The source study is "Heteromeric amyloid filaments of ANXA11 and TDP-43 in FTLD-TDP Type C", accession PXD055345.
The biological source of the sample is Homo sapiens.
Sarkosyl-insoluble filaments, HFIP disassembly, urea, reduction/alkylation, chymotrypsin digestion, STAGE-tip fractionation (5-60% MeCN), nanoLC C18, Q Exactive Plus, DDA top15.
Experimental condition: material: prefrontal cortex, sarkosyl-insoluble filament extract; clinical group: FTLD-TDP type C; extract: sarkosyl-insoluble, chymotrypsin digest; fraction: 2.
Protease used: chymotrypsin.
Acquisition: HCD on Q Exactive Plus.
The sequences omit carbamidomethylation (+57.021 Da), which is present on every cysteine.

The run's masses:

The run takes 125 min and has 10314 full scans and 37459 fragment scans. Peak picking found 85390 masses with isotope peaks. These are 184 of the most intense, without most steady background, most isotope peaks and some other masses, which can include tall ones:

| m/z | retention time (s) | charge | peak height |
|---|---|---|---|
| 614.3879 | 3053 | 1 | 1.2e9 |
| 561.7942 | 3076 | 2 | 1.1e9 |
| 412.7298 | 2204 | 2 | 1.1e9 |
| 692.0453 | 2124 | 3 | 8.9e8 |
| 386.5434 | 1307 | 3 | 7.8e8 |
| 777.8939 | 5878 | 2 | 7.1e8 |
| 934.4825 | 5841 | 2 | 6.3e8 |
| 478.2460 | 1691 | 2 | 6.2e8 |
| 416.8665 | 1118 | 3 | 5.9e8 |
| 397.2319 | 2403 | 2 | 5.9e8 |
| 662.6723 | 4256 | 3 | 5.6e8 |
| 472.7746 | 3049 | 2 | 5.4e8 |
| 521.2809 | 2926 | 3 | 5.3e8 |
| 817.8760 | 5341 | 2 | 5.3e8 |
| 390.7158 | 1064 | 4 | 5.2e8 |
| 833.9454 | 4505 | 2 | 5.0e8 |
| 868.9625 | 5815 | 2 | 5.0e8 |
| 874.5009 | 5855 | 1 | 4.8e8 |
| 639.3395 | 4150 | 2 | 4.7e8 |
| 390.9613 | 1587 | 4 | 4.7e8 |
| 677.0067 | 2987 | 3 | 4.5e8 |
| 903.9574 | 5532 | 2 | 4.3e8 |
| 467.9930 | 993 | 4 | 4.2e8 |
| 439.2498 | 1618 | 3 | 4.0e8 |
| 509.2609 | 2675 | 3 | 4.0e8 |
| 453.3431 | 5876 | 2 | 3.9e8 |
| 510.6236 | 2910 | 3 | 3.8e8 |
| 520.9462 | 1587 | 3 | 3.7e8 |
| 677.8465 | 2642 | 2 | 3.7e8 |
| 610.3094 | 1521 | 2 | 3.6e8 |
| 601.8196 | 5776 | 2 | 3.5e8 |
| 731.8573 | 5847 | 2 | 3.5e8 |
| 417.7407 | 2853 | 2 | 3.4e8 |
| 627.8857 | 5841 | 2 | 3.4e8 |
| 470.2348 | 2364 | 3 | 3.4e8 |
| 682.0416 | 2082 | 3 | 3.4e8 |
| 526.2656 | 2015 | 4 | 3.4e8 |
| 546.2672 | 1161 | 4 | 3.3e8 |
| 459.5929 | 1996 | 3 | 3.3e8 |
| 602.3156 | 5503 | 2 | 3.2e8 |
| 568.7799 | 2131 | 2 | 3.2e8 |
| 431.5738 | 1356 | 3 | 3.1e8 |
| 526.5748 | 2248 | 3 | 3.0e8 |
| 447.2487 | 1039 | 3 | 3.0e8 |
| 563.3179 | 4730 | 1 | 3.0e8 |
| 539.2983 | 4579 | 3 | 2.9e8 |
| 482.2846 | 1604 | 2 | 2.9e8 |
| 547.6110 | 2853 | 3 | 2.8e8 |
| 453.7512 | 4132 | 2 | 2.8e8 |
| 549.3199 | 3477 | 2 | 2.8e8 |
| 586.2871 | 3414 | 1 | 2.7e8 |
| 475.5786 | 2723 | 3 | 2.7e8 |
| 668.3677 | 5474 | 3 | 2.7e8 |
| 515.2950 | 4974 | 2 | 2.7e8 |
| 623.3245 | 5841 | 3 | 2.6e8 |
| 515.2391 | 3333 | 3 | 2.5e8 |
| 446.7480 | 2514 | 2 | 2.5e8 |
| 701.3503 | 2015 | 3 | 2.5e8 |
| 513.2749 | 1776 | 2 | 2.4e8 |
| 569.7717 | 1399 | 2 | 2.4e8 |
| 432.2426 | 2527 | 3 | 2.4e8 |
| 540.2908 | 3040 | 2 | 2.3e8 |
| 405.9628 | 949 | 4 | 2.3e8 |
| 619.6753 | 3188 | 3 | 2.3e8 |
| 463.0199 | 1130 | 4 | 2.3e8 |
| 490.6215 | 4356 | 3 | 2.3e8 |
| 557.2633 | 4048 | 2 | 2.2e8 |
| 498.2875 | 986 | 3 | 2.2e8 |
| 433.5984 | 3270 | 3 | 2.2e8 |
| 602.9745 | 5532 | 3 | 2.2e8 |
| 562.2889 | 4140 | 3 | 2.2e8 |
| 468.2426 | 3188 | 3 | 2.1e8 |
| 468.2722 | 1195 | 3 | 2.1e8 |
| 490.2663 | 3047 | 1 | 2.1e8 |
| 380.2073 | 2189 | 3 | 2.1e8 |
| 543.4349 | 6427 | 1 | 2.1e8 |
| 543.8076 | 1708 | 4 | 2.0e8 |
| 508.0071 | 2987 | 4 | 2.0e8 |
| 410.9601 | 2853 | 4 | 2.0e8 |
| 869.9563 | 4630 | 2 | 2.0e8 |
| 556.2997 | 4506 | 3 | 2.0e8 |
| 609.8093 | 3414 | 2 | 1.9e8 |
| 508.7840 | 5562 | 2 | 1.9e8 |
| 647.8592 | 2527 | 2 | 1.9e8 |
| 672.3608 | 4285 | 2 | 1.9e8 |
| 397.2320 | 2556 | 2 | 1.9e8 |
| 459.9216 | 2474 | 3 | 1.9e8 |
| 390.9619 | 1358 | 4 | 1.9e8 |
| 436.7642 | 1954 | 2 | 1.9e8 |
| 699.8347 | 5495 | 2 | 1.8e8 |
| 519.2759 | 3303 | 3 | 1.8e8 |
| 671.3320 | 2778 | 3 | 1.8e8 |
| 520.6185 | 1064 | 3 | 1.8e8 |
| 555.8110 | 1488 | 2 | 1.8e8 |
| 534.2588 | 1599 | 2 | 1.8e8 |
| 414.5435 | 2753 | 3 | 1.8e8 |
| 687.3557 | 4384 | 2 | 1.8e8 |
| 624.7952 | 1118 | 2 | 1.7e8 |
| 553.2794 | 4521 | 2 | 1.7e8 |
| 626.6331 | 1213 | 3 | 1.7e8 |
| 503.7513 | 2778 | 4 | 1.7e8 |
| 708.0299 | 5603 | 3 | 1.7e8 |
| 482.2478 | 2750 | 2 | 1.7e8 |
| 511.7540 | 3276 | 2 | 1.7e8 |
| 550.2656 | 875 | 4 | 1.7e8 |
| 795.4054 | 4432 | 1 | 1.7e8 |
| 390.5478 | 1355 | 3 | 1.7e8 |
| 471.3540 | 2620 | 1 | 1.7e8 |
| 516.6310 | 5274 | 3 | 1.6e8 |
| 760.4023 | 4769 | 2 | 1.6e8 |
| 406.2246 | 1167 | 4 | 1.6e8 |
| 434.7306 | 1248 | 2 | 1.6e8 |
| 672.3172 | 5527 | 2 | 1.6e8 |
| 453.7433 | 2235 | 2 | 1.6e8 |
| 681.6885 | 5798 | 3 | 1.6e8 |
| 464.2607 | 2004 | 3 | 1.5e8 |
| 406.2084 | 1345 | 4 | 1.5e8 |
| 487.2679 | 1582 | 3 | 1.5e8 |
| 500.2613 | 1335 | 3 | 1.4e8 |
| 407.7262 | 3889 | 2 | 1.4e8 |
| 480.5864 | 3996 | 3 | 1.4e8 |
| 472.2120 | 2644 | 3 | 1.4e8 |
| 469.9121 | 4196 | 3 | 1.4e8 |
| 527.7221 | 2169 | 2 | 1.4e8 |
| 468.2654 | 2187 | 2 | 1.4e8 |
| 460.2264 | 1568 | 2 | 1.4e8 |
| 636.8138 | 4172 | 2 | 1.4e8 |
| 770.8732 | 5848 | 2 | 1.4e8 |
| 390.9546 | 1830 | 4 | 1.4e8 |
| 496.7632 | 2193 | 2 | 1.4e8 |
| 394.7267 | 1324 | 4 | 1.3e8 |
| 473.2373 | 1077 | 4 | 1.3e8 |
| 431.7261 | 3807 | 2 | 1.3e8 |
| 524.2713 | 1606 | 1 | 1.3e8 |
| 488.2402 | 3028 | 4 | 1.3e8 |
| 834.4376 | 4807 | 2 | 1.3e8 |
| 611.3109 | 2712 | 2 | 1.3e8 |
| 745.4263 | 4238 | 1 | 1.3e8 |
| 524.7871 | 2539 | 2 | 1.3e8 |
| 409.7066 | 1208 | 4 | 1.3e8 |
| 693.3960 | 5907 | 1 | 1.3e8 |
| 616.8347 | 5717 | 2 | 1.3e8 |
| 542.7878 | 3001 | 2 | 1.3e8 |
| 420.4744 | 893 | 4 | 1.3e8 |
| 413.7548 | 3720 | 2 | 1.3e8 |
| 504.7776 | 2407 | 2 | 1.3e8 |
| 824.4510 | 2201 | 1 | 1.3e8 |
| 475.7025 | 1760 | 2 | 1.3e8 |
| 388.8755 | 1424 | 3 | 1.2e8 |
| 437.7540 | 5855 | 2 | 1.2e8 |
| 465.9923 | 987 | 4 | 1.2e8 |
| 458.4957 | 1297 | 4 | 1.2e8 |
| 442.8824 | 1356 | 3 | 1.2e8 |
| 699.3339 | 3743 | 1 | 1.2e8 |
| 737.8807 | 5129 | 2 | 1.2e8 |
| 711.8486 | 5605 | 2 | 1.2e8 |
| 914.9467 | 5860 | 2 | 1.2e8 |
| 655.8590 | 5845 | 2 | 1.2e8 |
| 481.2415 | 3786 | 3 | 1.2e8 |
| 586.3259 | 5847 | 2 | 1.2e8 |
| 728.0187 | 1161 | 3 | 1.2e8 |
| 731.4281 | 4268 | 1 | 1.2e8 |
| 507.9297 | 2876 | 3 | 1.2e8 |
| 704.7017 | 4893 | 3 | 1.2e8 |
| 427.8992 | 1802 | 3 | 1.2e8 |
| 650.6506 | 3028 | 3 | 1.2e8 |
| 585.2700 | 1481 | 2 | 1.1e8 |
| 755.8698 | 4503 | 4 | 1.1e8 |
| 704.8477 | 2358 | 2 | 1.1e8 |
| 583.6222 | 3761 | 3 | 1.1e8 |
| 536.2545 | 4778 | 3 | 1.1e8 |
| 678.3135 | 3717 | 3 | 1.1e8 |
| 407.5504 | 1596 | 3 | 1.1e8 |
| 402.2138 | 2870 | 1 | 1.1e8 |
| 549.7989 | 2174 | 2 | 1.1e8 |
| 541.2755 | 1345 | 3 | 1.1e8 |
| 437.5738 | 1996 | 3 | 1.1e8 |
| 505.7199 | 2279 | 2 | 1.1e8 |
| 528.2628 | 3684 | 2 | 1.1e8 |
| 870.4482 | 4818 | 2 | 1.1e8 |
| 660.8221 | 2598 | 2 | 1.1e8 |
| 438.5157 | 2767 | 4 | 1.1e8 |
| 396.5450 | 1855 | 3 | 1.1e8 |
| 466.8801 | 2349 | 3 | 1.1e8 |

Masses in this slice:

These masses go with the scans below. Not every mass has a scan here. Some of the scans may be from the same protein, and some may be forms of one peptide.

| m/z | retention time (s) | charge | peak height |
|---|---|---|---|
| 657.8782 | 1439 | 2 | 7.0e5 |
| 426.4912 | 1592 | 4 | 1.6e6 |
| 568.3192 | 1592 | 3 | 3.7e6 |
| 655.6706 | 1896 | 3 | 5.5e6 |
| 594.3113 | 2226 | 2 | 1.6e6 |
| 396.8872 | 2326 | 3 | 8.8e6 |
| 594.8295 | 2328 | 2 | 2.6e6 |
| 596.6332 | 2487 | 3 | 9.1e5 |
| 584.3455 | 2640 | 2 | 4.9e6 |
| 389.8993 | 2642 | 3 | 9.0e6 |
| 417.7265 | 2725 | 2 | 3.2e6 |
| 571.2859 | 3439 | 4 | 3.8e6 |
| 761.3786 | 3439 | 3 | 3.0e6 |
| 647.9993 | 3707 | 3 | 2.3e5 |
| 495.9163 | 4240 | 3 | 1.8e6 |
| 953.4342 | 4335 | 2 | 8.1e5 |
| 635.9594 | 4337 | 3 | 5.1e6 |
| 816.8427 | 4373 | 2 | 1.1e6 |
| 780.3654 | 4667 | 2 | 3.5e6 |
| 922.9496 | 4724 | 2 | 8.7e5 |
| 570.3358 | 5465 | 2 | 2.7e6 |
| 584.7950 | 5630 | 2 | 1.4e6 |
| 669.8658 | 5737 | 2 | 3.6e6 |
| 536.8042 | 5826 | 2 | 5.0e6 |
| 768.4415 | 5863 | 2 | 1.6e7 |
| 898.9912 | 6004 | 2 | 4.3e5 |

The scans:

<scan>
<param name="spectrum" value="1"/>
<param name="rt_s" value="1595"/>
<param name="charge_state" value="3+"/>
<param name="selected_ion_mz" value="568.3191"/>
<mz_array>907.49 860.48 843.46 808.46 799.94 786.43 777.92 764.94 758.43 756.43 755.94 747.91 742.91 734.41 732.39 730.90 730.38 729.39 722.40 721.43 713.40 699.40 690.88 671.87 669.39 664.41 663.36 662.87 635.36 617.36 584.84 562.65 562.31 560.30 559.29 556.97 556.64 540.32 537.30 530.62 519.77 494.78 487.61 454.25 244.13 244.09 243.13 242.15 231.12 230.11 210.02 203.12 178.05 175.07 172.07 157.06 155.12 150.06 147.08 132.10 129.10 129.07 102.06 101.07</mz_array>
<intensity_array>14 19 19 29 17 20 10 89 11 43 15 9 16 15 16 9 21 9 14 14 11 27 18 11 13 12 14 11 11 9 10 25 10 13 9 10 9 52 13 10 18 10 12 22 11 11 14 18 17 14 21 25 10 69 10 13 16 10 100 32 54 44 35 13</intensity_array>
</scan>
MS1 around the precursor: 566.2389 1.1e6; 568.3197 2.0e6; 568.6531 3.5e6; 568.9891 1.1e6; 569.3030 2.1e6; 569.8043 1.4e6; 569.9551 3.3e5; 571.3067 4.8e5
Suggested sequence: SSSNVRVIKDKQTQL
Confidence: 99%
Alternatives: nothing close
Protein: RNA-binding protein 10 (RBM10, P98175)
Assignments: 147.08 is a2; 764.94 is y13^2; 175.07 is b2; 756.43 is y13-NH3^2; 132.10 is y1; 808.46 is y14^2; 562.65 is precursor-NH3^3; 730.38 is b7; 786.43 is b14^2; 860.48 is y7; 843.46 is b8; 242.15 is y2-H2O; 799.94 is y14-NH3^2; 732.39 is y6; 755.94 is y13-H2O^2; 722.40 is b13^2; 721.43 is y12^2; 243.13 is y2-NH3; 663.36 is b12-NH3^2; 230.11 is int. QT; 157.06 is b2-H2O; 101.07 is imm(Q); 664.41 is y11^2; 244.13 is int. KD; 244.09 is b3-H2O; 662.87 is b12-H2O^2; 713.40 is b13-H2O^2; 671.87 is b12^2; 777.92 is b14-NH3^2; 562.31 is precursor-H2O^3; 617.36 is y5

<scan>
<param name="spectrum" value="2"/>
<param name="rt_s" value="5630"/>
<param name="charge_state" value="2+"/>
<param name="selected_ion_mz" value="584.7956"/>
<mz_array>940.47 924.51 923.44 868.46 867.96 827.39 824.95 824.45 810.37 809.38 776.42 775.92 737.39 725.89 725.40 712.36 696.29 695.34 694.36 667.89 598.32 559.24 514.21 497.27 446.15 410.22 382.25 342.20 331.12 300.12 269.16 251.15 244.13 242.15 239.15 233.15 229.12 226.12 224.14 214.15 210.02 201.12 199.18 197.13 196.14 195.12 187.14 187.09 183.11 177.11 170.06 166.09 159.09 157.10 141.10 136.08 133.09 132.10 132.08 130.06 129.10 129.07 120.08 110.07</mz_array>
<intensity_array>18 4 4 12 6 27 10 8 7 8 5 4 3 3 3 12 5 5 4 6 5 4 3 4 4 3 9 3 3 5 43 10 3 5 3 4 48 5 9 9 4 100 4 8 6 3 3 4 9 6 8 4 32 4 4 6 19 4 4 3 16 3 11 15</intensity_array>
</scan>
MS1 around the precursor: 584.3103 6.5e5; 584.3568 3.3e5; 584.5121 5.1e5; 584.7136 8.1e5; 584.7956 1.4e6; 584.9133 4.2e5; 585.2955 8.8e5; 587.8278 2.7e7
Suggested sequence: DLLDNTDIHL
Confidence: 99%
Alternatives: nothing close
Protein: Lon protease homolog 2, peroxisomal (LONP2, Q86WA8)
Assignments: 201.12 is a2; 229.12 is b2; 269.16 is y2; 827.39 is y7; 940.47 is y8; 110.07 is imm(H); 712.36 is y6; 251.15 is y2-H2O; 382.25 is y3; 809.38 is y7-H2O; 810.37 is y7-NH3; 598.32 is y5; 695.34 is y6-NH3; 446.15 is int. DNTD; 132.10 is y1; 694.36 is y6-H2O; 497.27 is y4; 923.44 is y8-NH3; 331.12 is int. DNT; 342.20 is b3

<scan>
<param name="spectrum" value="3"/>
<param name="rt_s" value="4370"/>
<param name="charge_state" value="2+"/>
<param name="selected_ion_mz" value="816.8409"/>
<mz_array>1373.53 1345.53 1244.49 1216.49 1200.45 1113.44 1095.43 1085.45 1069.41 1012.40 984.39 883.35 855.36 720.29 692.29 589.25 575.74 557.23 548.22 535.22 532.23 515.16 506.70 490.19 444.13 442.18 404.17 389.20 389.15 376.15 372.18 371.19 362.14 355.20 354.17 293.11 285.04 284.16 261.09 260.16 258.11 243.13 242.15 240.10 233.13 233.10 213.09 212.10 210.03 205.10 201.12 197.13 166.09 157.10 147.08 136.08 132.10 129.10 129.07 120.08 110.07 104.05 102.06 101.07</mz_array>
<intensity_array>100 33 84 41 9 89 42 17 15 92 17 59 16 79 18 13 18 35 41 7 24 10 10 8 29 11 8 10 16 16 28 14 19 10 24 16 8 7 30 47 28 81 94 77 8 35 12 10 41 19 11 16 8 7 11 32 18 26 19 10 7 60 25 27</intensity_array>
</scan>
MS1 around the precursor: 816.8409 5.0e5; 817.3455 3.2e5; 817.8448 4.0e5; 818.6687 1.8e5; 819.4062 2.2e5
Suggested sequence: RSCQGMYETMEQL
Confidence: 99%
Alternatives: nothing close
Protein: TBC1 domain family member 10B (TBC1D10B, Q4KMP7)
Assignments: 1373.53 is b11; 242.15 is y2-H2O; 1012.40 is b8; 1113.44 is b9; 1244.49 is b10; 243.13 is y2-NH3; 720.29 is b6; 240.10 is int. EQ-H2O; 104.05 is imm(M); 883.35 is b7; 260.16 is y2; 1095.43 is b9-H2O; 1216.49 is a10; 548.22 is b9-H2O^2; 233.10 is int. TM; 557.23 is b9^2; 1345.53 is a11; 136.08 is imm(Y); 261.09 is int. ME; 372.18 is y3-NH3; 258.11 is int. EQ; 101.07 is imm(Q); 102.06 is imm(E); 532.23 is b4; 362.14 is int. ETM; 205.10 is int. TM-CO; 132.10 is y1; 692.29 is a6; 1085.45 is a9; 855.36 is a7; 389.15 is int. MEQ; 293.11 is int. YE; 371.19 is y3-H2O; 589.25 is b5; 442.18 is b7^2; 506.70 is b8^2; 389.20 is y3; 404.17 is b3; 490.19 is int. TMEQ

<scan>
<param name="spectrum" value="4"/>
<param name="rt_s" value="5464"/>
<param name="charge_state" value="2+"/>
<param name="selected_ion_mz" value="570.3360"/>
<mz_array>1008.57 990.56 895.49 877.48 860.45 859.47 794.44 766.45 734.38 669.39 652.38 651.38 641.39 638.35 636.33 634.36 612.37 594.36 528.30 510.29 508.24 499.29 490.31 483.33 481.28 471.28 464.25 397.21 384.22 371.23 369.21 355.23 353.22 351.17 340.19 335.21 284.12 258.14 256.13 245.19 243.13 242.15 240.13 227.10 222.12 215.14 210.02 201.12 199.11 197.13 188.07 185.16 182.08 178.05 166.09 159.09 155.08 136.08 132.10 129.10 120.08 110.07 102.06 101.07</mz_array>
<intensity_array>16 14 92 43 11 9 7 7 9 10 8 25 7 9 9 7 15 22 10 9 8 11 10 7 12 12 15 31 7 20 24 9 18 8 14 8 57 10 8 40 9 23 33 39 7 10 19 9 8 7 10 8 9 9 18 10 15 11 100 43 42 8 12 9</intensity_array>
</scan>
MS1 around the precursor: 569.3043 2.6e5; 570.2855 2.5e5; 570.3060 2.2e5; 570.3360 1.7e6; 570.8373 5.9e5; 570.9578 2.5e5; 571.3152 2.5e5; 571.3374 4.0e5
Suggested sequence: EKLQLGPEIL
Confidence: 99%
Alternatives: nothing close
Protein: Alpha-methylacyl-CoA racemase (AMACR, Q9UHK6)
Assignments: 132.10 is y1; 895.49 is b8; 284.12 is int. GPE; 877.48 is b8-H2O; 245.19 is y2; 227.10 is int. PE; 240.13 is b2-H2O; 397.21 is int. LGPE; 651.38 is b6-H2O; 242.15 is int. LQ; 594.36 is b5-H2O; 371.23 is b3; 353.22 is b3-H2O; 1008.57 is b9; 155.08 is int. GP; 612.37 is b5; 340.19 is int. PEI; 990.56 is b9-H2O; 471.28 is y4; 102.06 is a1; 481.28 is b4-H2O; 499.29 is b4; 215.14 is int. EI-CO; 669.39 is b6; 258.14 is b2; 528.30 is y5; 243.13 is int. EI; 101.07 is imm(Q); 510.29 is y5-H2O; 355.23 is int. LQL; 199.11 is int. PE-CO; 641.39 is y6; 766.45 is b7

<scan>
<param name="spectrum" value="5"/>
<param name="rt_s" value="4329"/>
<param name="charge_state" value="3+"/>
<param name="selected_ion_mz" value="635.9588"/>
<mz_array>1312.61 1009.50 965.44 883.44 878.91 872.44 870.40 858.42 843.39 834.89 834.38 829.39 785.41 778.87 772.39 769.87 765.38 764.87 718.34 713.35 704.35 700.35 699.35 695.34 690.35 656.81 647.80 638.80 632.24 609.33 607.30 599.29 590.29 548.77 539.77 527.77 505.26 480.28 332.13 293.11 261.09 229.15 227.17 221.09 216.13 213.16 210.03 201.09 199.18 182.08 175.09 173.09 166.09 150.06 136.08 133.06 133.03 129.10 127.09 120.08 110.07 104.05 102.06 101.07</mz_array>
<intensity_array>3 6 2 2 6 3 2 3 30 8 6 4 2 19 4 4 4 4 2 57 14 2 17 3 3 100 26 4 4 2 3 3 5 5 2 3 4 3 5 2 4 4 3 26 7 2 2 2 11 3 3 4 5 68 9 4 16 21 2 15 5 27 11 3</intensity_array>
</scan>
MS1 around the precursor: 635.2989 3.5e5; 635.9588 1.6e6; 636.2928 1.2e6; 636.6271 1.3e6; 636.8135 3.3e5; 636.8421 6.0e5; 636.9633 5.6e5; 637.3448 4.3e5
Suggested sequence: EELVRASSHSTDLMEAM
Confidence: 99%
Alternatives: nothing close
Protein: Isoform M1 of Pyruvate kinase PKM (PKM, P14618-2)
Assignments: 656.81 is b12^2; 150.06 is y1; 713.35 is b13^2; 843.39 is b15^2; 104.05 is imm(M); 647.80 is b12-H2O^2; 221.09 is y2; 778.87 is b14^2; 704.35 is b13-H2O^2; 102.06 is a1; 834.89 is b15-H2O^2 M+1; 878.91 is b16^2; 834.38 is b15-H2O^2; 1009.50 is b9; 548.77 is b10^2; 590.29 is b11-H2O^2; 332.13 is y3-H2O; 110.07 is imm(H); 261.09 is int. ME; 769.87 is b14-H2O^2; 173.09 is int. EA-CO; 505.26 is b9^2; 1312.61 is b12; 599.29 is b11^2; 872.44 is b8; 539.77 is b10-H2O^2; 785.41 is b7; 870.40 is b16-NH3^2; 609.33 is b5-H2O; 201.09 is int. EA; 213.16 is int. LV

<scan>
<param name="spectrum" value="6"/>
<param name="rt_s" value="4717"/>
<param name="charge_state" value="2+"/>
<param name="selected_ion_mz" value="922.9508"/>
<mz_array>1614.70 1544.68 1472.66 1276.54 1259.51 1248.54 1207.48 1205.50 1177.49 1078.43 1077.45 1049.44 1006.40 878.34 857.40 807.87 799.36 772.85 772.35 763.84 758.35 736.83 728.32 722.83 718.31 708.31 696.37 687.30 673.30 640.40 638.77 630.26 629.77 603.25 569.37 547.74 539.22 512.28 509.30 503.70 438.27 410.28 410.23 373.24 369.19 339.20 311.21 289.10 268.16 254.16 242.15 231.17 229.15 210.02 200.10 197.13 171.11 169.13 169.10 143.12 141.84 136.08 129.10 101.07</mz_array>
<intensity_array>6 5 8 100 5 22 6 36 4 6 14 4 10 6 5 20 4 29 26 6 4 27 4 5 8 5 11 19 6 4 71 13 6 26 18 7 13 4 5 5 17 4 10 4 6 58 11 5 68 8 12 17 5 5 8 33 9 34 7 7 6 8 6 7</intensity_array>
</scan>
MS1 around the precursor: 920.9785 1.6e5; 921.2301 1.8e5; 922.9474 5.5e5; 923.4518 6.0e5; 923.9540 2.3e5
Suggested sequence: RPDEGYCQAQAPVAAVL
Confidence: 99%
Alternatives: nothing close
Protein: TBC1 domain family member 10B (TBC1D10B, Q4KMP7)
Assignments: 1276.54 is b11; 638.77 is b11^2; 268.16 is int. APV; 339.20 is int. APVA; 1205.50 is b10; 169.13 is int. PV-CO; 197.13 is int. PV; 772.85 is b14^2 M+1; 736.83 is b13^2; 603.25 is b10^2; 772.35 is b14^2; 1248.54 is a11; 807.87 is b15^2; 687.30 is b12^2; 569.37 is y6; 438.27 is int. PVAAV; 231.17 is y2; 1077.45 is b9; 539.22 is b9^2; 630.26 is b11-NH3^2; 242.15 is int. VAA; 1006.40 is b8; 171.11 is int. VA; 200.10 is int. QA; 1472.66 is b13; 718.31 is b6; 254.16 is b2; 136.08 is imm(Y); 101.07 is imm(Q); 169.10 is int. AP; 143.12 is int. VA-CO; 763.84 is b14-NH3^2; 369.19 is b3; 878.34 is b7; 629.77 is b11-H2O^2; 503.70 is b8^2; 289.10 is int. CQ; 1259.51 is b11-NH3; 857.40 is b16^2; 373.24 is y4; 799.36 is b15-NH3^2; 640.40 is y7; 1049.44 is a9; 728.32 is b13-NH3^2

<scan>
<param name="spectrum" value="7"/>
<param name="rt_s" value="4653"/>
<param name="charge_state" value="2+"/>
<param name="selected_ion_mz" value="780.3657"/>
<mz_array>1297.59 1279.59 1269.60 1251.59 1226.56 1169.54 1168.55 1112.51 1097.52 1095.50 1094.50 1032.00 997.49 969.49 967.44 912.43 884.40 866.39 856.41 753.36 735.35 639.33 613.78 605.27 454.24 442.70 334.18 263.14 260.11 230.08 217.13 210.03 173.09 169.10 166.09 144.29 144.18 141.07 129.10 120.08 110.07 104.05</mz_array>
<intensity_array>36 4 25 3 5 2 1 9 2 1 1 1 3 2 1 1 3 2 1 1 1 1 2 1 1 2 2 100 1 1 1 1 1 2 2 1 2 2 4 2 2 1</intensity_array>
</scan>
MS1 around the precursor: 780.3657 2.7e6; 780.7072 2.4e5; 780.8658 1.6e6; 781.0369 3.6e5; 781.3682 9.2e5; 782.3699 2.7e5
Suggested sequence: EAPRGQNMLDGGAPF
Confidence: 99%
Alternatives: nothing close
Protein: Alpha-methylacyl-CoA racemase (AMACR, Q9UHK6)
Assignments: 263.14 is y2; 1297.59 is b13; 1269.60 is a13; 1112.51 is b10; 1226.56 is b12; 1279.59 is b13-H2O; 997.49 is b9; 884.40 is b8; 866.39 is b8-H2O; 613.78 is b12^2; 334.18 is y3; 120.08 is imm(F); 442.70 is b8^2; 969.49 is a9; 166.09 is y1; 169.10 is int. AP; 1169.54 is b11; 753.36 is b7; 735.35 is b7-H2O; 230.08 is int. DGG; 1095.50 is b10-H2O M+1; 605.27 is b12-NH3^2; 1094.50 is b10-H2O; 856.41 is a8; 173.09 is a2; 639.33 is b6; 454.24 is b4; 104.05 is imm(M)

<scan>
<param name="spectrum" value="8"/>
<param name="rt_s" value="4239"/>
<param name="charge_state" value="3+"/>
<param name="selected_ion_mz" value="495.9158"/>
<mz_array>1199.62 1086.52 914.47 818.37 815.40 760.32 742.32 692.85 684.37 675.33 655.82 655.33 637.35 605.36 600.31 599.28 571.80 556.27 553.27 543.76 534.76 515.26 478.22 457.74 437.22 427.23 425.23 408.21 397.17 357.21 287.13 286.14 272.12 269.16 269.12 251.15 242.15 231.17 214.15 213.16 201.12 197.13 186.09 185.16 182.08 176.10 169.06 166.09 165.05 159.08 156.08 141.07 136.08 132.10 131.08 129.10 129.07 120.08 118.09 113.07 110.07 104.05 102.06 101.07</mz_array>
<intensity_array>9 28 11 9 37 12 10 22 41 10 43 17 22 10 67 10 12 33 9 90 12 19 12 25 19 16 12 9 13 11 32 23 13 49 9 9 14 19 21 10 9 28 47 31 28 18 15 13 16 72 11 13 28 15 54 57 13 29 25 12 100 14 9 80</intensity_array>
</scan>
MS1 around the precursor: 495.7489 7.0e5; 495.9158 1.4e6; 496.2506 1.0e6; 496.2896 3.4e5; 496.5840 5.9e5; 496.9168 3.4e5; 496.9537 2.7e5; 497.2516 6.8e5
Suggested sequence: TGQLGDVMKESAHL
Confidence: 99%
Alternatives: nothing close
Protein: Lon protease homolog 2, peroxisomal (LONP2, Q86WA8)
Assignments: 110.07 is imm(H); 543.76 is y10^2; 101.07 is imm(Q); 159.08 is b2; 600.31 is y11^2; 131.08 is a2; 269.16 is y2; 186.09 is int. GQ; 655.82 is y12-NH3^2; 684.37 is y6; 815.40 is y7; 556.27 is y5; 287.13 is b3; 1086.52 is y10; 457.74 is y8^2; 286.14 is int. LGD; 692.85 is y13^2; 214.15 is int. QL-CO; 515.26 is y9^2; 655.33 is y12-H2O^2; 427.23 is y4; 132.10 is y1; 242.15 is int. QL; 104.05 is imm(M); 141.07 is b2-H2O; 272.12 is int. GDV; 534.76 is y10-H2O^2; 914.47 is y8; 408.21 is y7^2; 1199.62 is y11; 102.06 is imm(E); 269.12 is b3-H2O; 251.15 is y2-H2O

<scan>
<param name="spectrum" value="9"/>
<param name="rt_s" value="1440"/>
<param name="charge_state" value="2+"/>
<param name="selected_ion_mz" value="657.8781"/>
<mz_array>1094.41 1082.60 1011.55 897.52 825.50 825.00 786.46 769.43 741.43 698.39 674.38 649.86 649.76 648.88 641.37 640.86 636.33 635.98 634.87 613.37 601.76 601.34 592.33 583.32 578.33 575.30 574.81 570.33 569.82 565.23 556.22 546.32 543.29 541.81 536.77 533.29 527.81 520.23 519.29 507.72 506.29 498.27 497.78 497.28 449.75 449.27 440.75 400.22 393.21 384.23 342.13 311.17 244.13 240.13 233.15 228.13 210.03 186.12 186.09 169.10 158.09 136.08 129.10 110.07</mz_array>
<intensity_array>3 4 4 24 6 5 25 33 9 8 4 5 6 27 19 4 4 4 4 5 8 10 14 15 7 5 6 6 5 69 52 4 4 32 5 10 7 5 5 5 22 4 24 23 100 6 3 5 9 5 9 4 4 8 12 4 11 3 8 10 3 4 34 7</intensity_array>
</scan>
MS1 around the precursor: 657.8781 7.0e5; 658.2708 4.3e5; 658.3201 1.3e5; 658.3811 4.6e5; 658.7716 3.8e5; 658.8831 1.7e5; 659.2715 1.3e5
Suggested sequence: VQRASVGAKNATL
Confidence: 99%
Alternatives: nothing close
Protein: Splicing factor U2AF 65 kDa subunit (U2AF2, P26368)
Assignments: 769.43 is b8; 541.81 is b11^2; 648.88 is precursor-H2O^2; 897.52 is b9; 497.78 is b10-NH3^2; 497.28 is b10-H2O^2; 506.29 is b10^2; 641.37 is b6; 583.32 is b12-H2O^2; 592.33 is b12^2; 233.15 is y2; 533.29 is b11-NH3^2; 741.43 is a8; 698.39 is b7; 449.27 is b9^2; 400.22 is y4-H2O; 384.23 is b3; 228.13 is b2; 546.32 is y5; 674.38 is y7; 1082.60 is b11; 244.13 is int. SVG; 440.75 is b9-NH3^2

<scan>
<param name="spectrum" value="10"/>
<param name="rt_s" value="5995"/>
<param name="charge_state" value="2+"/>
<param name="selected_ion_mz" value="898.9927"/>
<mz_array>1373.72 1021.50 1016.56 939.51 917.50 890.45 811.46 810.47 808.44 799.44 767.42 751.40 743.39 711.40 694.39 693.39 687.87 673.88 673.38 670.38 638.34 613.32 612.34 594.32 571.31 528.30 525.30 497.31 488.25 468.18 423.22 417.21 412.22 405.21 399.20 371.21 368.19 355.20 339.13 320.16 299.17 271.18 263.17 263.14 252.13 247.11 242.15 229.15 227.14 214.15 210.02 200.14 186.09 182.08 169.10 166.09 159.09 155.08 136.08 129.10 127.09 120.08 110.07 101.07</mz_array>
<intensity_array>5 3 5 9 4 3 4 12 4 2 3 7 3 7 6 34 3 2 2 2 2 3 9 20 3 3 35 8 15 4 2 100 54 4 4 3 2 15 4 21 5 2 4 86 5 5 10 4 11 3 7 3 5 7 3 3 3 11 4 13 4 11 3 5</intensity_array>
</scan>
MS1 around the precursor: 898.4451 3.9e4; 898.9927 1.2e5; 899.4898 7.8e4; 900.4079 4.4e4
Suggested sequence: [Acetyl]-ALQGISVVELSGLAPGPF
Confidence: 99%
Alternatives: nothing close
Protein: Alpha-methylacyl-CoA racemase (AMACR, Q9UHK6)
Assignments: 417.21 is y4; 263.14 is y2; 412.22 is b4; 525.30 is b5; 693.39 is b7-H2O; 320.16 is y3; 594.32 is b6-H2O; 488.25 is y5; 355.20 is b3; 810.47 is b8; 120.08 is imm(F); 227.14 is b2; 155.08 is int. PG; 242.15 is int. LQ; 939.51 is b9; 612.34 is b6; 497.31 is a5; 711.40 is b7; 299.17 is int. LQG; 101.07 is imm(Q); 252.13 is int. PGP; 186.09 is int. QG; 399.20 is y4-H2O; 127.09 is int. PG-CO; 166.09 is y1; 214.15 is int. LQ-CO; 169.10 is int. AP

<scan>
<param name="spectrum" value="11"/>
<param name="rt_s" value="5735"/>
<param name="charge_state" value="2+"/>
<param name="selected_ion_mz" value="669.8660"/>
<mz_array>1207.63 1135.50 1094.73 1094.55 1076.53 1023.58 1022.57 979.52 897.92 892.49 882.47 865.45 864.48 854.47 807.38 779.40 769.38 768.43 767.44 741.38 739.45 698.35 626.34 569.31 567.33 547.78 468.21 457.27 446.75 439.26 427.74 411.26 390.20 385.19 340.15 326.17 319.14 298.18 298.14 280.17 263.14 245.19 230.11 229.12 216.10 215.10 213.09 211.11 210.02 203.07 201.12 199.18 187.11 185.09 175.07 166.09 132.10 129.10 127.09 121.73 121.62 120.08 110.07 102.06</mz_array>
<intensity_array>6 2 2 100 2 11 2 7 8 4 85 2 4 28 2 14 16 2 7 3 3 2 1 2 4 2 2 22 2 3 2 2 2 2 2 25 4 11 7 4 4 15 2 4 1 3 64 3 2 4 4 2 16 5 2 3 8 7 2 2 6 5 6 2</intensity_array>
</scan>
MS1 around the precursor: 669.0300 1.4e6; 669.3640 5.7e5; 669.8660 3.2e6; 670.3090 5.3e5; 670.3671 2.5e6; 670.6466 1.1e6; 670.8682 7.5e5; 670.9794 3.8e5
Suggested sequence: DSLPREALPDIL
Confidence: 99%
Alternatives: nothing close
Protein: Lon protease homolog 2, peroxisomal (LONP2, Q86WA8)
Assignments: 1094.55 is b10; 882.47 is b8; 213.09 is int. PD; 854.47 is a8; 326.17 is int. LPD; 457.27 is y4; 769.38 is b7; 245.19 is y2; 1023.58 is y9; 298.18 is int. SLP; 132.10 is y1; 979.52 is b9; 298.14 is b3-H2O; 1207.63 is b11; 185.09 is int. PD-CO; 567.33 is int. PREAL; 229.12 is int. DI; 201.12 is int. SL; 280.17 is int. SLP-H2O; 203.07 is b2; 439.26 is y4-H2O; 741.38 is a7; 547.78 is b10^2; 102.06 is imm(E); 1076.53 is b10-H2O; 569.31 is b5; 865.45 is b8-NH3; 698.35 is b6; 385.19 is b7^2; 175.07 is a2

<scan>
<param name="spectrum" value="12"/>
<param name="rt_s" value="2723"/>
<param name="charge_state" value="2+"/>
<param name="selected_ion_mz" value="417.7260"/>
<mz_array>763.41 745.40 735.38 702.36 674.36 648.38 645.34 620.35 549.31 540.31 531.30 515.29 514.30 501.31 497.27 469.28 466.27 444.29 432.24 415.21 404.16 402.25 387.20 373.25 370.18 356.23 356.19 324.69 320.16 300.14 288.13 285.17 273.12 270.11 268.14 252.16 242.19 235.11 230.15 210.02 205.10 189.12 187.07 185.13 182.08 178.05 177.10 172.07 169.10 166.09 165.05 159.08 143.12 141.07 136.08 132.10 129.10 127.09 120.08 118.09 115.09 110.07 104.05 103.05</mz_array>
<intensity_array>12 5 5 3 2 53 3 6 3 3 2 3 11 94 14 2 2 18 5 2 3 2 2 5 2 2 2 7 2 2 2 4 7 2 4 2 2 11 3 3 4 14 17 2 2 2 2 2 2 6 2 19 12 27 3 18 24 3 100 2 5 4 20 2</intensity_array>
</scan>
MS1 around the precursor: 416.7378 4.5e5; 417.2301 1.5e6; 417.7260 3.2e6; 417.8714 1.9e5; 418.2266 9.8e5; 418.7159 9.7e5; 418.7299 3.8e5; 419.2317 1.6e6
Suggested sequence: ADFGARVV
Confidence: 99%
Alternatives: nothing close
Protein: Alpha-methylacyl-CoA racemase (AMACR, Q9UHK6)
Assignments: 120.08 is imm(F); 501.31 is y5; 648.38 is y6; 159.08 is a2; 444.29 is y4; 187.07 is b2; 763.41 is y7; 324.69 is y6^2; 745.40 is y7-H2O; 432.24 is int. FGAR; 373.25 is y3; 285.17 is int. GAR; 205.10 is int. FG; 177.10 is int. FG-CO; 118.09 is y1; 356.23 is y3-NH3

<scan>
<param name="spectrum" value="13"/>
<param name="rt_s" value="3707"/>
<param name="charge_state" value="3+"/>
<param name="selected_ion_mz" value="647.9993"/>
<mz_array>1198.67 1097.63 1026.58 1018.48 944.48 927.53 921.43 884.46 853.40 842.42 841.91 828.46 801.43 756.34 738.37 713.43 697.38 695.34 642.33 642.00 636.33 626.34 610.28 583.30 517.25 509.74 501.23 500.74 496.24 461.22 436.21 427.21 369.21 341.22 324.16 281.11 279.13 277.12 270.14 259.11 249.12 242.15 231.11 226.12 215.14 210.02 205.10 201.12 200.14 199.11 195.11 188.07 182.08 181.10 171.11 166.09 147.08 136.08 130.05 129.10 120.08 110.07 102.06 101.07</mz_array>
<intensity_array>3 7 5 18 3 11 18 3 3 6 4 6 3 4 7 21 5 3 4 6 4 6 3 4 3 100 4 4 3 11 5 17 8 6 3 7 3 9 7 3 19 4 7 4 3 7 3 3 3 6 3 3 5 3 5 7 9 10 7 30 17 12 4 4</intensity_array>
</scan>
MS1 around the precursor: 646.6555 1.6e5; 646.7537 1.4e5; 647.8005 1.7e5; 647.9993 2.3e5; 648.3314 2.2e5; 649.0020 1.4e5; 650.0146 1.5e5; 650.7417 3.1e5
Suggested sequence: RMLPQAATEDDIRGQLQ
Confidence: 75%
Alternatives: nothing close
Protein: RNA-binding protein 10 (RBM10, P98175), if the peptide is right
Assignments: 147.08 is y1; 130.05 is y1-NH3; 626.34 is b5; 642.00 is precursor-H2O^3; 697.38 is b6; 841.91 is b15^2; 101.07 is imm(Q); 642.33 is precursor-NH3^3; 102.06 is imm(E); 242.15 is y2-H2O; 944.48 is y8; 201.12 is b3^2

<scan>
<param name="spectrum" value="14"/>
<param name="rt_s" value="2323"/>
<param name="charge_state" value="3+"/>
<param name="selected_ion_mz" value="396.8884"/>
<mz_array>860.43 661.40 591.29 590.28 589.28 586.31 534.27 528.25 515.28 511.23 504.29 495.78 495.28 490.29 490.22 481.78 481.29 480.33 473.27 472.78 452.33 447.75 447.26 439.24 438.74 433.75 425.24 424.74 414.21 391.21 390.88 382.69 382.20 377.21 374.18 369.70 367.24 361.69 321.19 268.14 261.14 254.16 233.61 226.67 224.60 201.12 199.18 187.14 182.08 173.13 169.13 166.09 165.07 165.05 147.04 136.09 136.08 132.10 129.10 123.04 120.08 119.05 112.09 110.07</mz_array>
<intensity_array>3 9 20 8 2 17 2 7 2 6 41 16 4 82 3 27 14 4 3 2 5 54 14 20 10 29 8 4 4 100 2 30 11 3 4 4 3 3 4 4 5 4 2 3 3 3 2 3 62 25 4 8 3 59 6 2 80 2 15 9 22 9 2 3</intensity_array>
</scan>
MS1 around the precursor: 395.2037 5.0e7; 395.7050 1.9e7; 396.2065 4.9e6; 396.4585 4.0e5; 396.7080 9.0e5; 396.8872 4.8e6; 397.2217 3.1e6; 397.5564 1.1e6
Suggested sequence: QRENPRLIY
Confidence: 99%
Alternatives: nothing close
Protein: Alpha-methylacyl-CoA racemase (AMACR, Q9UHK6)
Assignments: 391.21 is b6^2; 136.08 is imm(Y); 182.08 is y1; 447.75 is b7^2; 504.29 is b8^2; 382.69 is b6-NH3^2; 439.24 is b7-NH3^2; 495.78 is b8-NH3^2; 481.29 is int. NPRL; 382.20 is b6-H2O^2; 438.74 is b7-H2O^2; 661.40 is y5; 528.25 is b4; 511.23 is b4-NH3; 495.28 is b8-H2O^2; 268.14 is b2-NH3; 254.16 is int. PR; 414.21 is b3; 480.33 is int. PRLI; 367.24 is int. PRL; 390.88 is precursor-H2O^3; 112.09 is imm(R-NH3)

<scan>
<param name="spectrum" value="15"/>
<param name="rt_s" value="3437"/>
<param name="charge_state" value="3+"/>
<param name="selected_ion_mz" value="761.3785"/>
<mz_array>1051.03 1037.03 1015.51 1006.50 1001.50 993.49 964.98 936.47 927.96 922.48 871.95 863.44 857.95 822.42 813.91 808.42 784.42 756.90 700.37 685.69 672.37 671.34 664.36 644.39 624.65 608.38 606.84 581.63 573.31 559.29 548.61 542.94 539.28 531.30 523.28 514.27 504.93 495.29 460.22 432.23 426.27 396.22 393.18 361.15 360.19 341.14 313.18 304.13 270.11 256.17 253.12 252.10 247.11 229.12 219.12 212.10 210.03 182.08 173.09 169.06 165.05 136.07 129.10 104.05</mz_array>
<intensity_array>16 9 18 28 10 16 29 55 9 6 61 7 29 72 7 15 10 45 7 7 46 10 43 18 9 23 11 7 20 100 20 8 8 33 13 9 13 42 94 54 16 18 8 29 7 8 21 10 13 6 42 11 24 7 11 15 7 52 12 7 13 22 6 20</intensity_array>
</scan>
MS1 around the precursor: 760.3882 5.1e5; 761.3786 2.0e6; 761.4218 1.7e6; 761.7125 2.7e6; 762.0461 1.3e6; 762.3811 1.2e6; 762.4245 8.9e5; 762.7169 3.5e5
Suggested sequence: DRTRTGKGQVIDANMVEGTAY
Confidence: 90%
Alternatives: nothing close
Protein: Alpha-methylacyl-CoA racemase (AMACR, Q9UHK6)
Assignments: 822.42 is b15^2; 871.95 is b16^2; 936.47 is b17^2; 182.08 is y1; 756.90 is b14^2; 664.36 is b12^2; 253.12 is y2; 964.98 is b18^2; 1006.50 is b19-H2O^2; 104.05 is imm(M); 1015.51 is b19^2; 1051.03 is b20^2; 606.84 is b11^2; 927.96 is b17-NH3^2; 393.18 is y4-H2O; 863.44 is b16-NH3^2; 813.91 is b15-NH3^2

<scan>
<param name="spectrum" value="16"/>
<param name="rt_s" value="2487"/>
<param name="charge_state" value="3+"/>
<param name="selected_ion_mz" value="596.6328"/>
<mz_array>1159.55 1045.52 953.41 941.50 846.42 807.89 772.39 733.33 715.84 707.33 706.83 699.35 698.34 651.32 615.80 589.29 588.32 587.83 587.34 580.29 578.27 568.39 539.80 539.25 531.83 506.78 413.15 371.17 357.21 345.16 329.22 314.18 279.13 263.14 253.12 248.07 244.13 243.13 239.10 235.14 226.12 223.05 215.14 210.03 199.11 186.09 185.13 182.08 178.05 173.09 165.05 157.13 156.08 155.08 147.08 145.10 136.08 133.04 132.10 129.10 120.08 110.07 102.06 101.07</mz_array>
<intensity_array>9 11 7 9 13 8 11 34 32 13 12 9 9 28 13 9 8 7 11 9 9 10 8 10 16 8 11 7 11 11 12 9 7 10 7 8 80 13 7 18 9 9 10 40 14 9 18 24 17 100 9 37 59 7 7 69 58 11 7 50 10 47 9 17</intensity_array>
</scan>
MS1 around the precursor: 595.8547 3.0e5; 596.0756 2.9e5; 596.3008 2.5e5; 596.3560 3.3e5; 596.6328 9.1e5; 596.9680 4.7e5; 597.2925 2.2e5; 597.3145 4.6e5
Suggested sequence: unidentified

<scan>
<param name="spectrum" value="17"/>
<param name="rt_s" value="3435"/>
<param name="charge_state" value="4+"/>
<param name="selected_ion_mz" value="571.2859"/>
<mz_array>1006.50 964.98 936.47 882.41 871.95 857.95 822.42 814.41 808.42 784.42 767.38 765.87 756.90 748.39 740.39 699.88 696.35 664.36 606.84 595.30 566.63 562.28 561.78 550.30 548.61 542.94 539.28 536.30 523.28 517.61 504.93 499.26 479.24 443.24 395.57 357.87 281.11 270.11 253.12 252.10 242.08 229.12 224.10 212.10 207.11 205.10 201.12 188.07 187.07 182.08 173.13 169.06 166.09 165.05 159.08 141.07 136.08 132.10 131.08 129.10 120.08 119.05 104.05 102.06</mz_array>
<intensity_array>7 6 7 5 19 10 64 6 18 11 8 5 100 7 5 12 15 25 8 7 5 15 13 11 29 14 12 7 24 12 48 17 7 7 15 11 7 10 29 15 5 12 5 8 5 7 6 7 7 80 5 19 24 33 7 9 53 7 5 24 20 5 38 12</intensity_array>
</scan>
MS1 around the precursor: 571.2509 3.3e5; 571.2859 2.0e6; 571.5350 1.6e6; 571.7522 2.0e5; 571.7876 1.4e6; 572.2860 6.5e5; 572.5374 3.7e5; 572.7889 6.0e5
Same neutral mass as scan 15, at another charge and at about the same time. The peaks in common include scan 15's b12^2, b14^2, b15^2, b16^2, b17^2, b18^2, y1 and y2.
Suggested sequence: DRTRTGKGQVIDANMVEGTAY
Confidence: 99%
Alternatives: nothing close
Protein: Alpha-methylacyl-CoA racemase (AMACR, Q9UHK6)
Assignments: 756.90 is b14^2; 182.08 is y1; 822.42 is b15^2; 136.08 is imm(Y); 504.93 is b14^3; 104.05 is imm(M); 548.61 is b15^3; 253.12 is y2; 664.36 is b12^2; 871.95 is b16^2; 102.06 is imm(E); 699.88 is b13^2; 229.12 is int. ID; 550.30 is b10^2; 141.07 is int. TG-H2O; 606.84 is b11^2; 748.39 is b14-NH3^2; 187.07 is int. DA; 159.08 is int. TG; 936.47 is b17^2; 1006.50 is b19-H2O^2; 443.24 is b12^3; 964.98 is b18^2; 201.12 is int. ID-CO; 131.08 is int. TG-CO

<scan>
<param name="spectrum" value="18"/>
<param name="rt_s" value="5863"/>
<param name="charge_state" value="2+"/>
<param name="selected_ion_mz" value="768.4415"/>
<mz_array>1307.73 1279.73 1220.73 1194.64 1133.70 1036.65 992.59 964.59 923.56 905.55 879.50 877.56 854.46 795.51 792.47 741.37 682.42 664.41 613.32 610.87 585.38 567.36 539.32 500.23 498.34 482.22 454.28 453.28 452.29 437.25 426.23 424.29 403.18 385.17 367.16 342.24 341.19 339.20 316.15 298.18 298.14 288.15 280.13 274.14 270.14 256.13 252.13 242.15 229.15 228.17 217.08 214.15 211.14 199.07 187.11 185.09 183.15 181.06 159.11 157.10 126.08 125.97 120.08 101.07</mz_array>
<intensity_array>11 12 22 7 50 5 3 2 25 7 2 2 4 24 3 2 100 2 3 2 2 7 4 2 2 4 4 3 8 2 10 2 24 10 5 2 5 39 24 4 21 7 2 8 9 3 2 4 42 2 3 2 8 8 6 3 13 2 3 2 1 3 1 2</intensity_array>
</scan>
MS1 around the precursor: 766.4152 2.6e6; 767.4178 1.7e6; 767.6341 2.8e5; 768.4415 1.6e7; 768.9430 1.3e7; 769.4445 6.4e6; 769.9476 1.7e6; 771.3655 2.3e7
Suggested sequence: [Acetyl]-SSVSPIQIPSRLPL
Confidence: 99%
Alternatives: nothing close
Protein: Lon protease homolog 2, peroxisomal (LONP2, Q86WA8)
Assignments: 682.42 is y6; 1133.70 is y10; 229.15 is y2; 339.20 is int. PIQ; 923.56 is y8; 316.15 is b3; 403.18 is b4; 795.51 is y7; 1220.73 is y11; 298.14 is b3-H2O; 1279.73 is a12; 1307.73 is b12; 426.23 is int. SPIQ; 385.17 is b4-H2O; 274.14 is int. SVS; 452.29 is int. PIQI; 211.14 is y2-H2O; 199.07 is b2-H2O; 567.36 is y10^2; 288.15 is a3; 1194.64 is b11; 905.55 is y8-H2O; 187.11 is int. SV; 1036.65 is y9; 341.19 is int. PSR; 242.15 is int. IQ; 454.28 is int. IPSR; 482.22 is b5-H2O; 298.18 is int. SPI; 854.46 is b8; 613.32 is b6; 453.28 is y8-H2O^2; 185.09 is int. SP; 159.11 is int. SV-CO; 217.08 is b2; 256.13 is int. SVS-H2O; 498.34 is y4; 610.87 is y11^2; 214.15 is int. IQ-CO; 500.23 is b5; 664.41 is y6-H2O; 342.24 is y3; 157.10 is int. SP-CO; 101.07 is imm(Q); 741.37 is b7

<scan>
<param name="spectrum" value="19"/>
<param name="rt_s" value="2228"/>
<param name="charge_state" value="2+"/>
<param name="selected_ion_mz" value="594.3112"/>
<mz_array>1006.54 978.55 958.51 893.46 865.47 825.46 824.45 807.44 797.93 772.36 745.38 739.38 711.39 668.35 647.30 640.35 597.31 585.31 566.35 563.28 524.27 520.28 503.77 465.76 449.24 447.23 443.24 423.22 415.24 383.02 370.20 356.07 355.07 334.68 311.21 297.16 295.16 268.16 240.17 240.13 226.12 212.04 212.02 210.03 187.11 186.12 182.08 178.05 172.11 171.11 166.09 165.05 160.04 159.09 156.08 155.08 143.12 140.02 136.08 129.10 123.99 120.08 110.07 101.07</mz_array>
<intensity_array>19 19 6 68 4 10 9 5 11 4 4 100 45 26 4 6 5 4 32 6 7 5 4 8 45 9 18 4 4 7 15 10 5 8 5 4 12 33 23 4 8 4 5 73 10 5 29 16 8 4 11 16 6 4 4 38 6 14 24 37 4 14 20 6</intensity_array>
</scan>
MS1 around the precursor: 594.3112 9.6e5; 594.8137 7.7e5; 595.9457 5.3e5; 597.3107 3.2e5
Suggested sequence: SRAQPGAAPGIY
Confidence: 99%
Alternatives: nothing close
Protein: RNA-binding protein 10 (RBM10, P98175)
Assignments: 739.38 is b8; 893.46 is b10; 711.39 is a8; 449.24 is y4; 155.08 is int. PG; 268.16 is int. PGI; 182.08 is y1; 668.35 is b7; 136.08 is imm(Y); 978.55 is a11; 1006.54 is b11; 443.24 is b4; 370.20 is b8^2; 295.16 is y2; 447.23 is b10^2; 226.12 is int. QP; 334.68 is b7^2; 640.35 is a7; 143.12 is int. GI-CO; 101.07 is imm(Q); 520.28 is y5; 597.31 is b6; 585.31 is precursor-H2O^2; 297.16 is int. AQP; 240.13 is int. AAP; 503.77 is b11^2; 171.11 is int. GI; 865.47 is a10; 415.24 is a4; 745.38 is y8

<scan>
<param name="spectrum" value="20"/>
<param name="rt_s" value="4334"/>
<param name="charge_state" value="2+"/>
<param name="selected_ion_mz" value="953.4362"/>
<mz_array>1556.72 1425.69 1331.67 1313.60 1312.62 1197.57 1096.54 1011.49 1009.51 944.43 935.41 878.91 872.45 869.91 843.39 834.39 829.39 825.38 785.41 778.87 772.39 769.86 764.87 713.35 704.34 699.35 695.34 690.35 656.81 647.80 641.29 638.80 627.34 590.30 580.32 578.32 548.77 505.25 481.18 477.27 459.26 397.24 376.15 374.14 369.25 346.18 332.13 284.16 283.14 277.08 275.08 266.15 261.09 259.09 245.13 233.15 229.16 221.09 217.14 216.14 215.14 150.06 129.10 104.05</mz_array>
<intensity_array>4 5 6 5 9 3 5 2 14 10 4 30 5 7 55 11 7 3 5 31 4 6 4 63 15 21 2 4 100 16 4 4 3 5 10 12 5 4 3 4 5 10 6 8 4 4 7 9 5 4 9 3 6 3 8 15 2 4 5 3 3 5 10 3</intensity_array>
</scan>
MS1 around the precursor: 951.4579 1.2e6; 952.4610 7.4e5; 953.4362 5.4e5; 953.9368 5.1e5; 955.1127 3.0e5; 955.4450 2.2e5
The same neutral mass as scan 5, in a different charge state and at about the same time. Shared peaks include that scan's b12, b12^2, b13^2, b14^2, b15^2, b16^2, y1 and y2.
Suggested sequence: EELVRASSHSTDLMEAM
Confidence: 99%
Alternatives: nothing close
Protein: Isoform M1 of Pyruvate kinase PKM (PKM, P14618-2)
Assignments: 656.81 is b12^2; 713.35 is b13^2; 843.39 is b15^2; 778.87 is b14^2; 878.91 is b16^2; 647.80 is b12-H2O^2; 704.34 is b13-H2O^2; 1009.51 is b9; 834.39 is b15-H2O^2; 944.43 is precursor-H2O^2; 1312.62 is b12; 245.13 is int. LM; 332.13 is y3-H2O; 869.91 is b16-H2O^2; 769.86 is b14-H2O^2; 261.09 is int. ME; 872.45 is b8; 1425.69 is b13; 150.06 is y1; 217.14 is int. LM-CO; 785.41 is b7; 1096.54 is b10; 548.77 is b10^2; 221.09 is y2; 505.25 is b9^2; 1556.72 is b14; 259.09 is b2; 627.34 is b5; 1197.57 is b11; 104.05 is imm(M); 481.18 is y4

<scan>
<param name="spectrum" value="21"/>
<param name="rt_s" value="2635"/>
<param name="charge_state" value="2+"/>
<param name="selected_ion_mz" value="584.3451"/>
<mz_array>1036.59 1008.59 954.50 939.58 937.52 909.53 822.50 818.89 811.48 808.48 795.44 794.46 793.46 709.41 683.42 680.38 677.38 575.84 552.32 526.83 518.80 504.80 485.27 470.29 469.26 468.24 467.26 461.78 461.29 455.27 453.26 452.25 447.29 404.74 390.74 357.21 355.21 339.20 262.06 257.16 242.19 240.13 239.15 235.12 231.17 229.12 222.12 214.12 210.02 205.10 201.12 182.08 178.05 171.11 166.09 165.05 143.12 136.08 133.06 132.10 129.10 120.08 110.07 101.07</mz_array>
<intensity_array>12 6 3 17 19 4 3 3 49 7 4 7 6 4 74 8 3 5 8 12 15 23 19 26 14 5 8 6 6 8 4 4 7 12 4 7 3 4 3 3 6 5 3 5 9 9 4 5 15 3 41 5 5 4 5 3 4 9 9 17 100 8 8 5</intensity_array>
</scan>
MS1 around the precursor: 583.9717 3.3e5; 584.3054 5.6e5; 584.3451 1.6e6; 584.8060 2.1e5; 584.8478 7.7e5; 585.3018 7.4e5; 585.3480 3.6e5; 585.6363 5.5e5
Suggested sequence: DLKQPRGAAVL
Confidence: 99%
Alternatives: nothing close
Protein: Alpha-methylacyl-CoA racemase (AMACR, Q9UHK6)
Assignments: 683.42 is y7; 811.48 is y8; 201.12 is a2; 470.29 is y9^2; 937.52 is b9; 485.27 is b4; 132.10 is y1; 939.58 is y9; 518.80 is b10^2; 469.26 is b9^2; 1036.59 is b10; 526.83 is y10^2; 229.12 is b2; 231.17 is y2; 552.32 is int. PRGAAV; 467.26 is b4-H2O; 794.46 is y8-NH3; 357.21 is b3; 461.78 is y9-NH3^2; 1008.59 is a10; 242.19 is int. LK; 468.24 is b4-NH3; 101.07 is imm(Q); 909.53 is a9; 171.11 is int. AV; 143.12 is int. AV-CO; 339.20 is b3-H2O; 795.44 is b7; 453.26 is int. PRGAA; 257.16 is int. KQ

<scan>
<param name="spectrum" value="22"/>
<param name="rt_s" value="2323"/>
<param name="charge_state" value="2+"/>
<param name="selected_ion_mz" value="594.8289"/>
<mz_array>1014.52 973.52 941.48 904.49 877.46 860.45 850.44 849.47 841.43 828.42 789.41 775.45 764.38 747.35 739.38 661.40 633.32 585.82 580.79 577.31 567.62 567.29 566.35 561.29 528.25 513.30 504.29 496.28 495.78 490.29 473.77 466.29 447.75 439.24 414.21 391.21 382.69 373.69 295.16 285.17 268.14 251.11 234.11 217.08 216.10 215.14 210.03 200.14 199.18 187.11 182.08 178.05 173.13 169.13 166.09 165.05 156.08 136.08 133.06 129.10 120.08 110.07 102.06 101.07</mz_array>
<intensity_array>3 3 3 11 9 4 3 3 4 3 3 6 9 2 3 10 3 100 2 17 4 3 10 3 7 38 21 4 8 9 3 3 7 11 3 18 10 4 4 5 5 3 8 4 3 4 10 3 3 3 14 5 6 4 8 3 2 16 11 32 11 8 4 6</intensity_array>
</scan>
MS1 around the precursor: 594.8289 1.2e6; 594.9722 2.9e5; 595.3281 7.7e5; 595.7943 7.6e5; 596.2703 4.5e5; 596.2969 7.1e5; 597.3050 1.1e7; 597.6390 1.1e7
Same neutral mass as scan 14, at another charge and at about the same time. The peaks in common include that scan's b3, b4, b6^2, b7^2, b8^2, y1 and y5.
Suggested sequence: QRENPRLIY
Confidence: 99%
Alternatives: nothing close
Protein: Alpha-methylacyl-CoA racemase (AMACR, Q9UHK6)
Assignments: 585.82 is precursor-H2O^2; 504.29 is b8^2; 391.21 is b6^2; 136.08 is imm(Y); 182.08 is y1; 439.24 is b7-NH3^2; 904.49 is y7; 382.69 is b6-NH3^2; 661.40 is y5; 764.38 is b6-NH3; 877.46 is b7-NH3; 495.78 is b8-NH3^2; 528.25 is b4; 447.75 is b7^2; 775.45 is y6; 101.07 is a1; 268.14 is b2-NH3; 285.17 is b2; 102.06 is imm(E); 295.16 is y2; 414.21 is b3

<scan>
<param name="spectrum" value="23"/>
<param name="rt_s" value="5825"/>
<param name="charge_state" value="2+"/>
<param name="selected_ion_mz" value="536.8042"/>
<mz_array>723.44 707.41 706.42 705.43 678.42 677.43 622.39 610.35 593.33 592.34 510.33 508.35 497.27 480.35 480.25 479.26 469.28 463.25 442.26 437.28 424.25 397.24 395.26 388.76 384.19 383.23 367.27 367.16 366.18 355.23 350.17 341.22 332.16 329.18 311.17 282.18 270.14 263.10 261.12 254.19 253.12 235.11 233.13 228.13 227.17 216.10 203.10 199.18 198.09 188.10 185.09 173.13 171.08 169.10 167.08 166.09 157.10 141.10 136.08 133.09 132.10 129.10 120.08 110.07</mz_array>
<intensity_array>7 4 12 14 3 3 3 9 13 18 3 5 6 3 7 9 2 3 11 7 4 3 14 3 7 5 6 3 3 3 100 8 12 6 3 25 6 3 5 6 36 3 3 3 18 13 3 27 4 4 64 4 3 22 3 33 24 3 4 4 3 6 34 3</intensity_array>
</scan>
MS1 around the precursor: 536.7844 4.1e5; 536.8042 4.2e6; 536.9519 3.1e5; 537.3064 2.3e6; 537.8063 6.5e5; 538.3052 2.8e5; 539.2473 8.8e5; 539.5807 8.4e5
Suggested sequence: LLNTPAIPSF
Confidence: 99%
Alternatives: nothing close
Protein: Alpha-methylacyl-CoA racemase (AMACR, Q9UHK6)
Assignments: 350.17 is y3; 185.09 is int. PS; 253.12 is y2; 120.08 is imm(F); 166.09 is y1; 199.18 is a2; 282.18 is int. PAI; 157.10 is int. PS-CO; 169.10 is int. PA; 592.34 is b6-H2O; 227.17 is b2; 705.43 is b7-H2O; 593.33 is b6-NH3; 216.10 is int. NT; 706.42 is b7-NH3; 332.16 is y3-H2O; 442.26 is b4; 610.35 is b6; 341.22 is b3; 723.44 is b7; 384.19 is int. NTPA; 329.18 is int. LNT; 270.14 is int. TPA; 383.23 is int. TPAI; 424.25 is b4-H2O; 188.10 is int. NT-CO; 198.09 is int. NT-H2O; 235.11 is y2-H2O; 167.08 is int. PS-H2O; 463.25 is y4; 141.10 is int. PA-CO; 228.13 is int. LN; 311.17 is int. LNT-H2O

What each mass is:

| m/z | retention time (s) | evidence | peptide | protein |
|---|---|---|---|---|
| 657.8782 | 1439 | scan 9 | VQRASVGAKNATL | U2AF2 |
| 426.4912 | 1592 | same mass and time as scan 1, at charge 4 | SSSNVRVIKDKQTQL | RBM10 |
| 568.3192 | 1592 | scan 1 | SSSNVRVIKDKQTQL | RBM10 |
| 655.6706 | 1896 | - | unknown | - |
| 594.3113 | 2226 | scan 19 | SRAQPGAAPGIY | RBM10 |
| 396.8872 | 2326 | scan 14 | QRENPRLIY | AMACR |
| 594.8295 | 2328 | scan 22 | QRENPRLIY | AMACR |
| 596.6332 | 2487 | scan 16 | unknown | - |
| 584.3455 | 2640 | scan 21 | DLKQPRGAAVL | AMACR |
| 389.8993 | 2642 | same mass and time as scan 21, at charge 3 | DLKQPRGAAVL | AMACR |
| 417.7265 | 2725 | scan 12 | ADFGARVV | AMACR |
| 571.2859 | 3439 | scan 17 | DRTRTGKGQVIDANMVEGTAY | AMACR |
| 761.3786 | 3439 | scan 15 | DRTRTGKGQVIDANMVEGTAY | AMACR |
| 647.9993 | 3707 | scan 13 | RMLPQAATEDDIRGQLQ (uncertain) | RBM10, if the peptide is right |
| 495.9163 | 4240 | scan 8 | TGQLGDVMKESAHL | LONP2 |
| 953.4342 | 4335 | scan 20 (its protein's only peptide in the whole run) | EELVRASSHSTDLMEAM | PKM (rests on one peptide) |
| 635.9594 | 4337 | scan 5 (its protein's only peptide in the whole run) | EELVRASSHSTDLMEAM | PKM (rests on one peptide) |
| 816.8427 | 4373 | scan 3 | RSCQGMYETMEQL | TBC1D10B |
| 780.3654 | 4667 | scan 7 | EAPRGQNMLDGGAPF | AMACR |
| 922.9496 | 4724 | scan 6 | RPDEGYCQAQAPVAAVL | TBC1D10B |
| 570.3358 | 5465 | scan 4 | EKLQLGPEIL | AMACR |
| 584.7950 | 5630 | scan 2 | DLLDNTDIHL | LONP2 |
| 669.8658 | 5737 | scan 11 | DSLPREALPDIL | LONP2 |
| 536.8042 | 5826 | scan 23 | LLNTPAIPSF | AMACR |
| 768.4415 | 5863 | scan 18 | [Acetyl]-SSVSPIQIPSRLPL | LONP2 |
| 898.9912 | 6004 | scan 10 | [Acetyl]-ALQGISVVELSGLAPGPF | AMACR |

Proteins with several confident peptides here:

- Scans 1 and 19: 2 peptides of RNA-binding protein 10 (RBM10, P98175). These scans cover residues 327-341 and 497-508 of its 930 residues. Scan 13 may belong here too.
- Scans 2, 8, 11 and 18: 4 peptides of Lon protease homolog 2, peroxisomal (LONP2, Q86WA8). These scans cover residues 2-15, 176-187, 686-699 and 721-730 of its 852 residues.
- Scans 3 and 6: 2 peptides of TBC1 domain family member 10B (TBC1D10B, Q4KMP7). These scans cover residues 439-455 and 571-583 of its 808 residues.
- Scans 4, 7, 10, 12, 14, 15, 17, 21, 22 and 23: 8 peptides of Alpha-methylacyl-CoA racemase (AMACR, Q9UHK6). These scans cover residues 2-19, 25-32, 56-66, 86-104, 170-190, 205-219 and 331-340 of its 382 residues.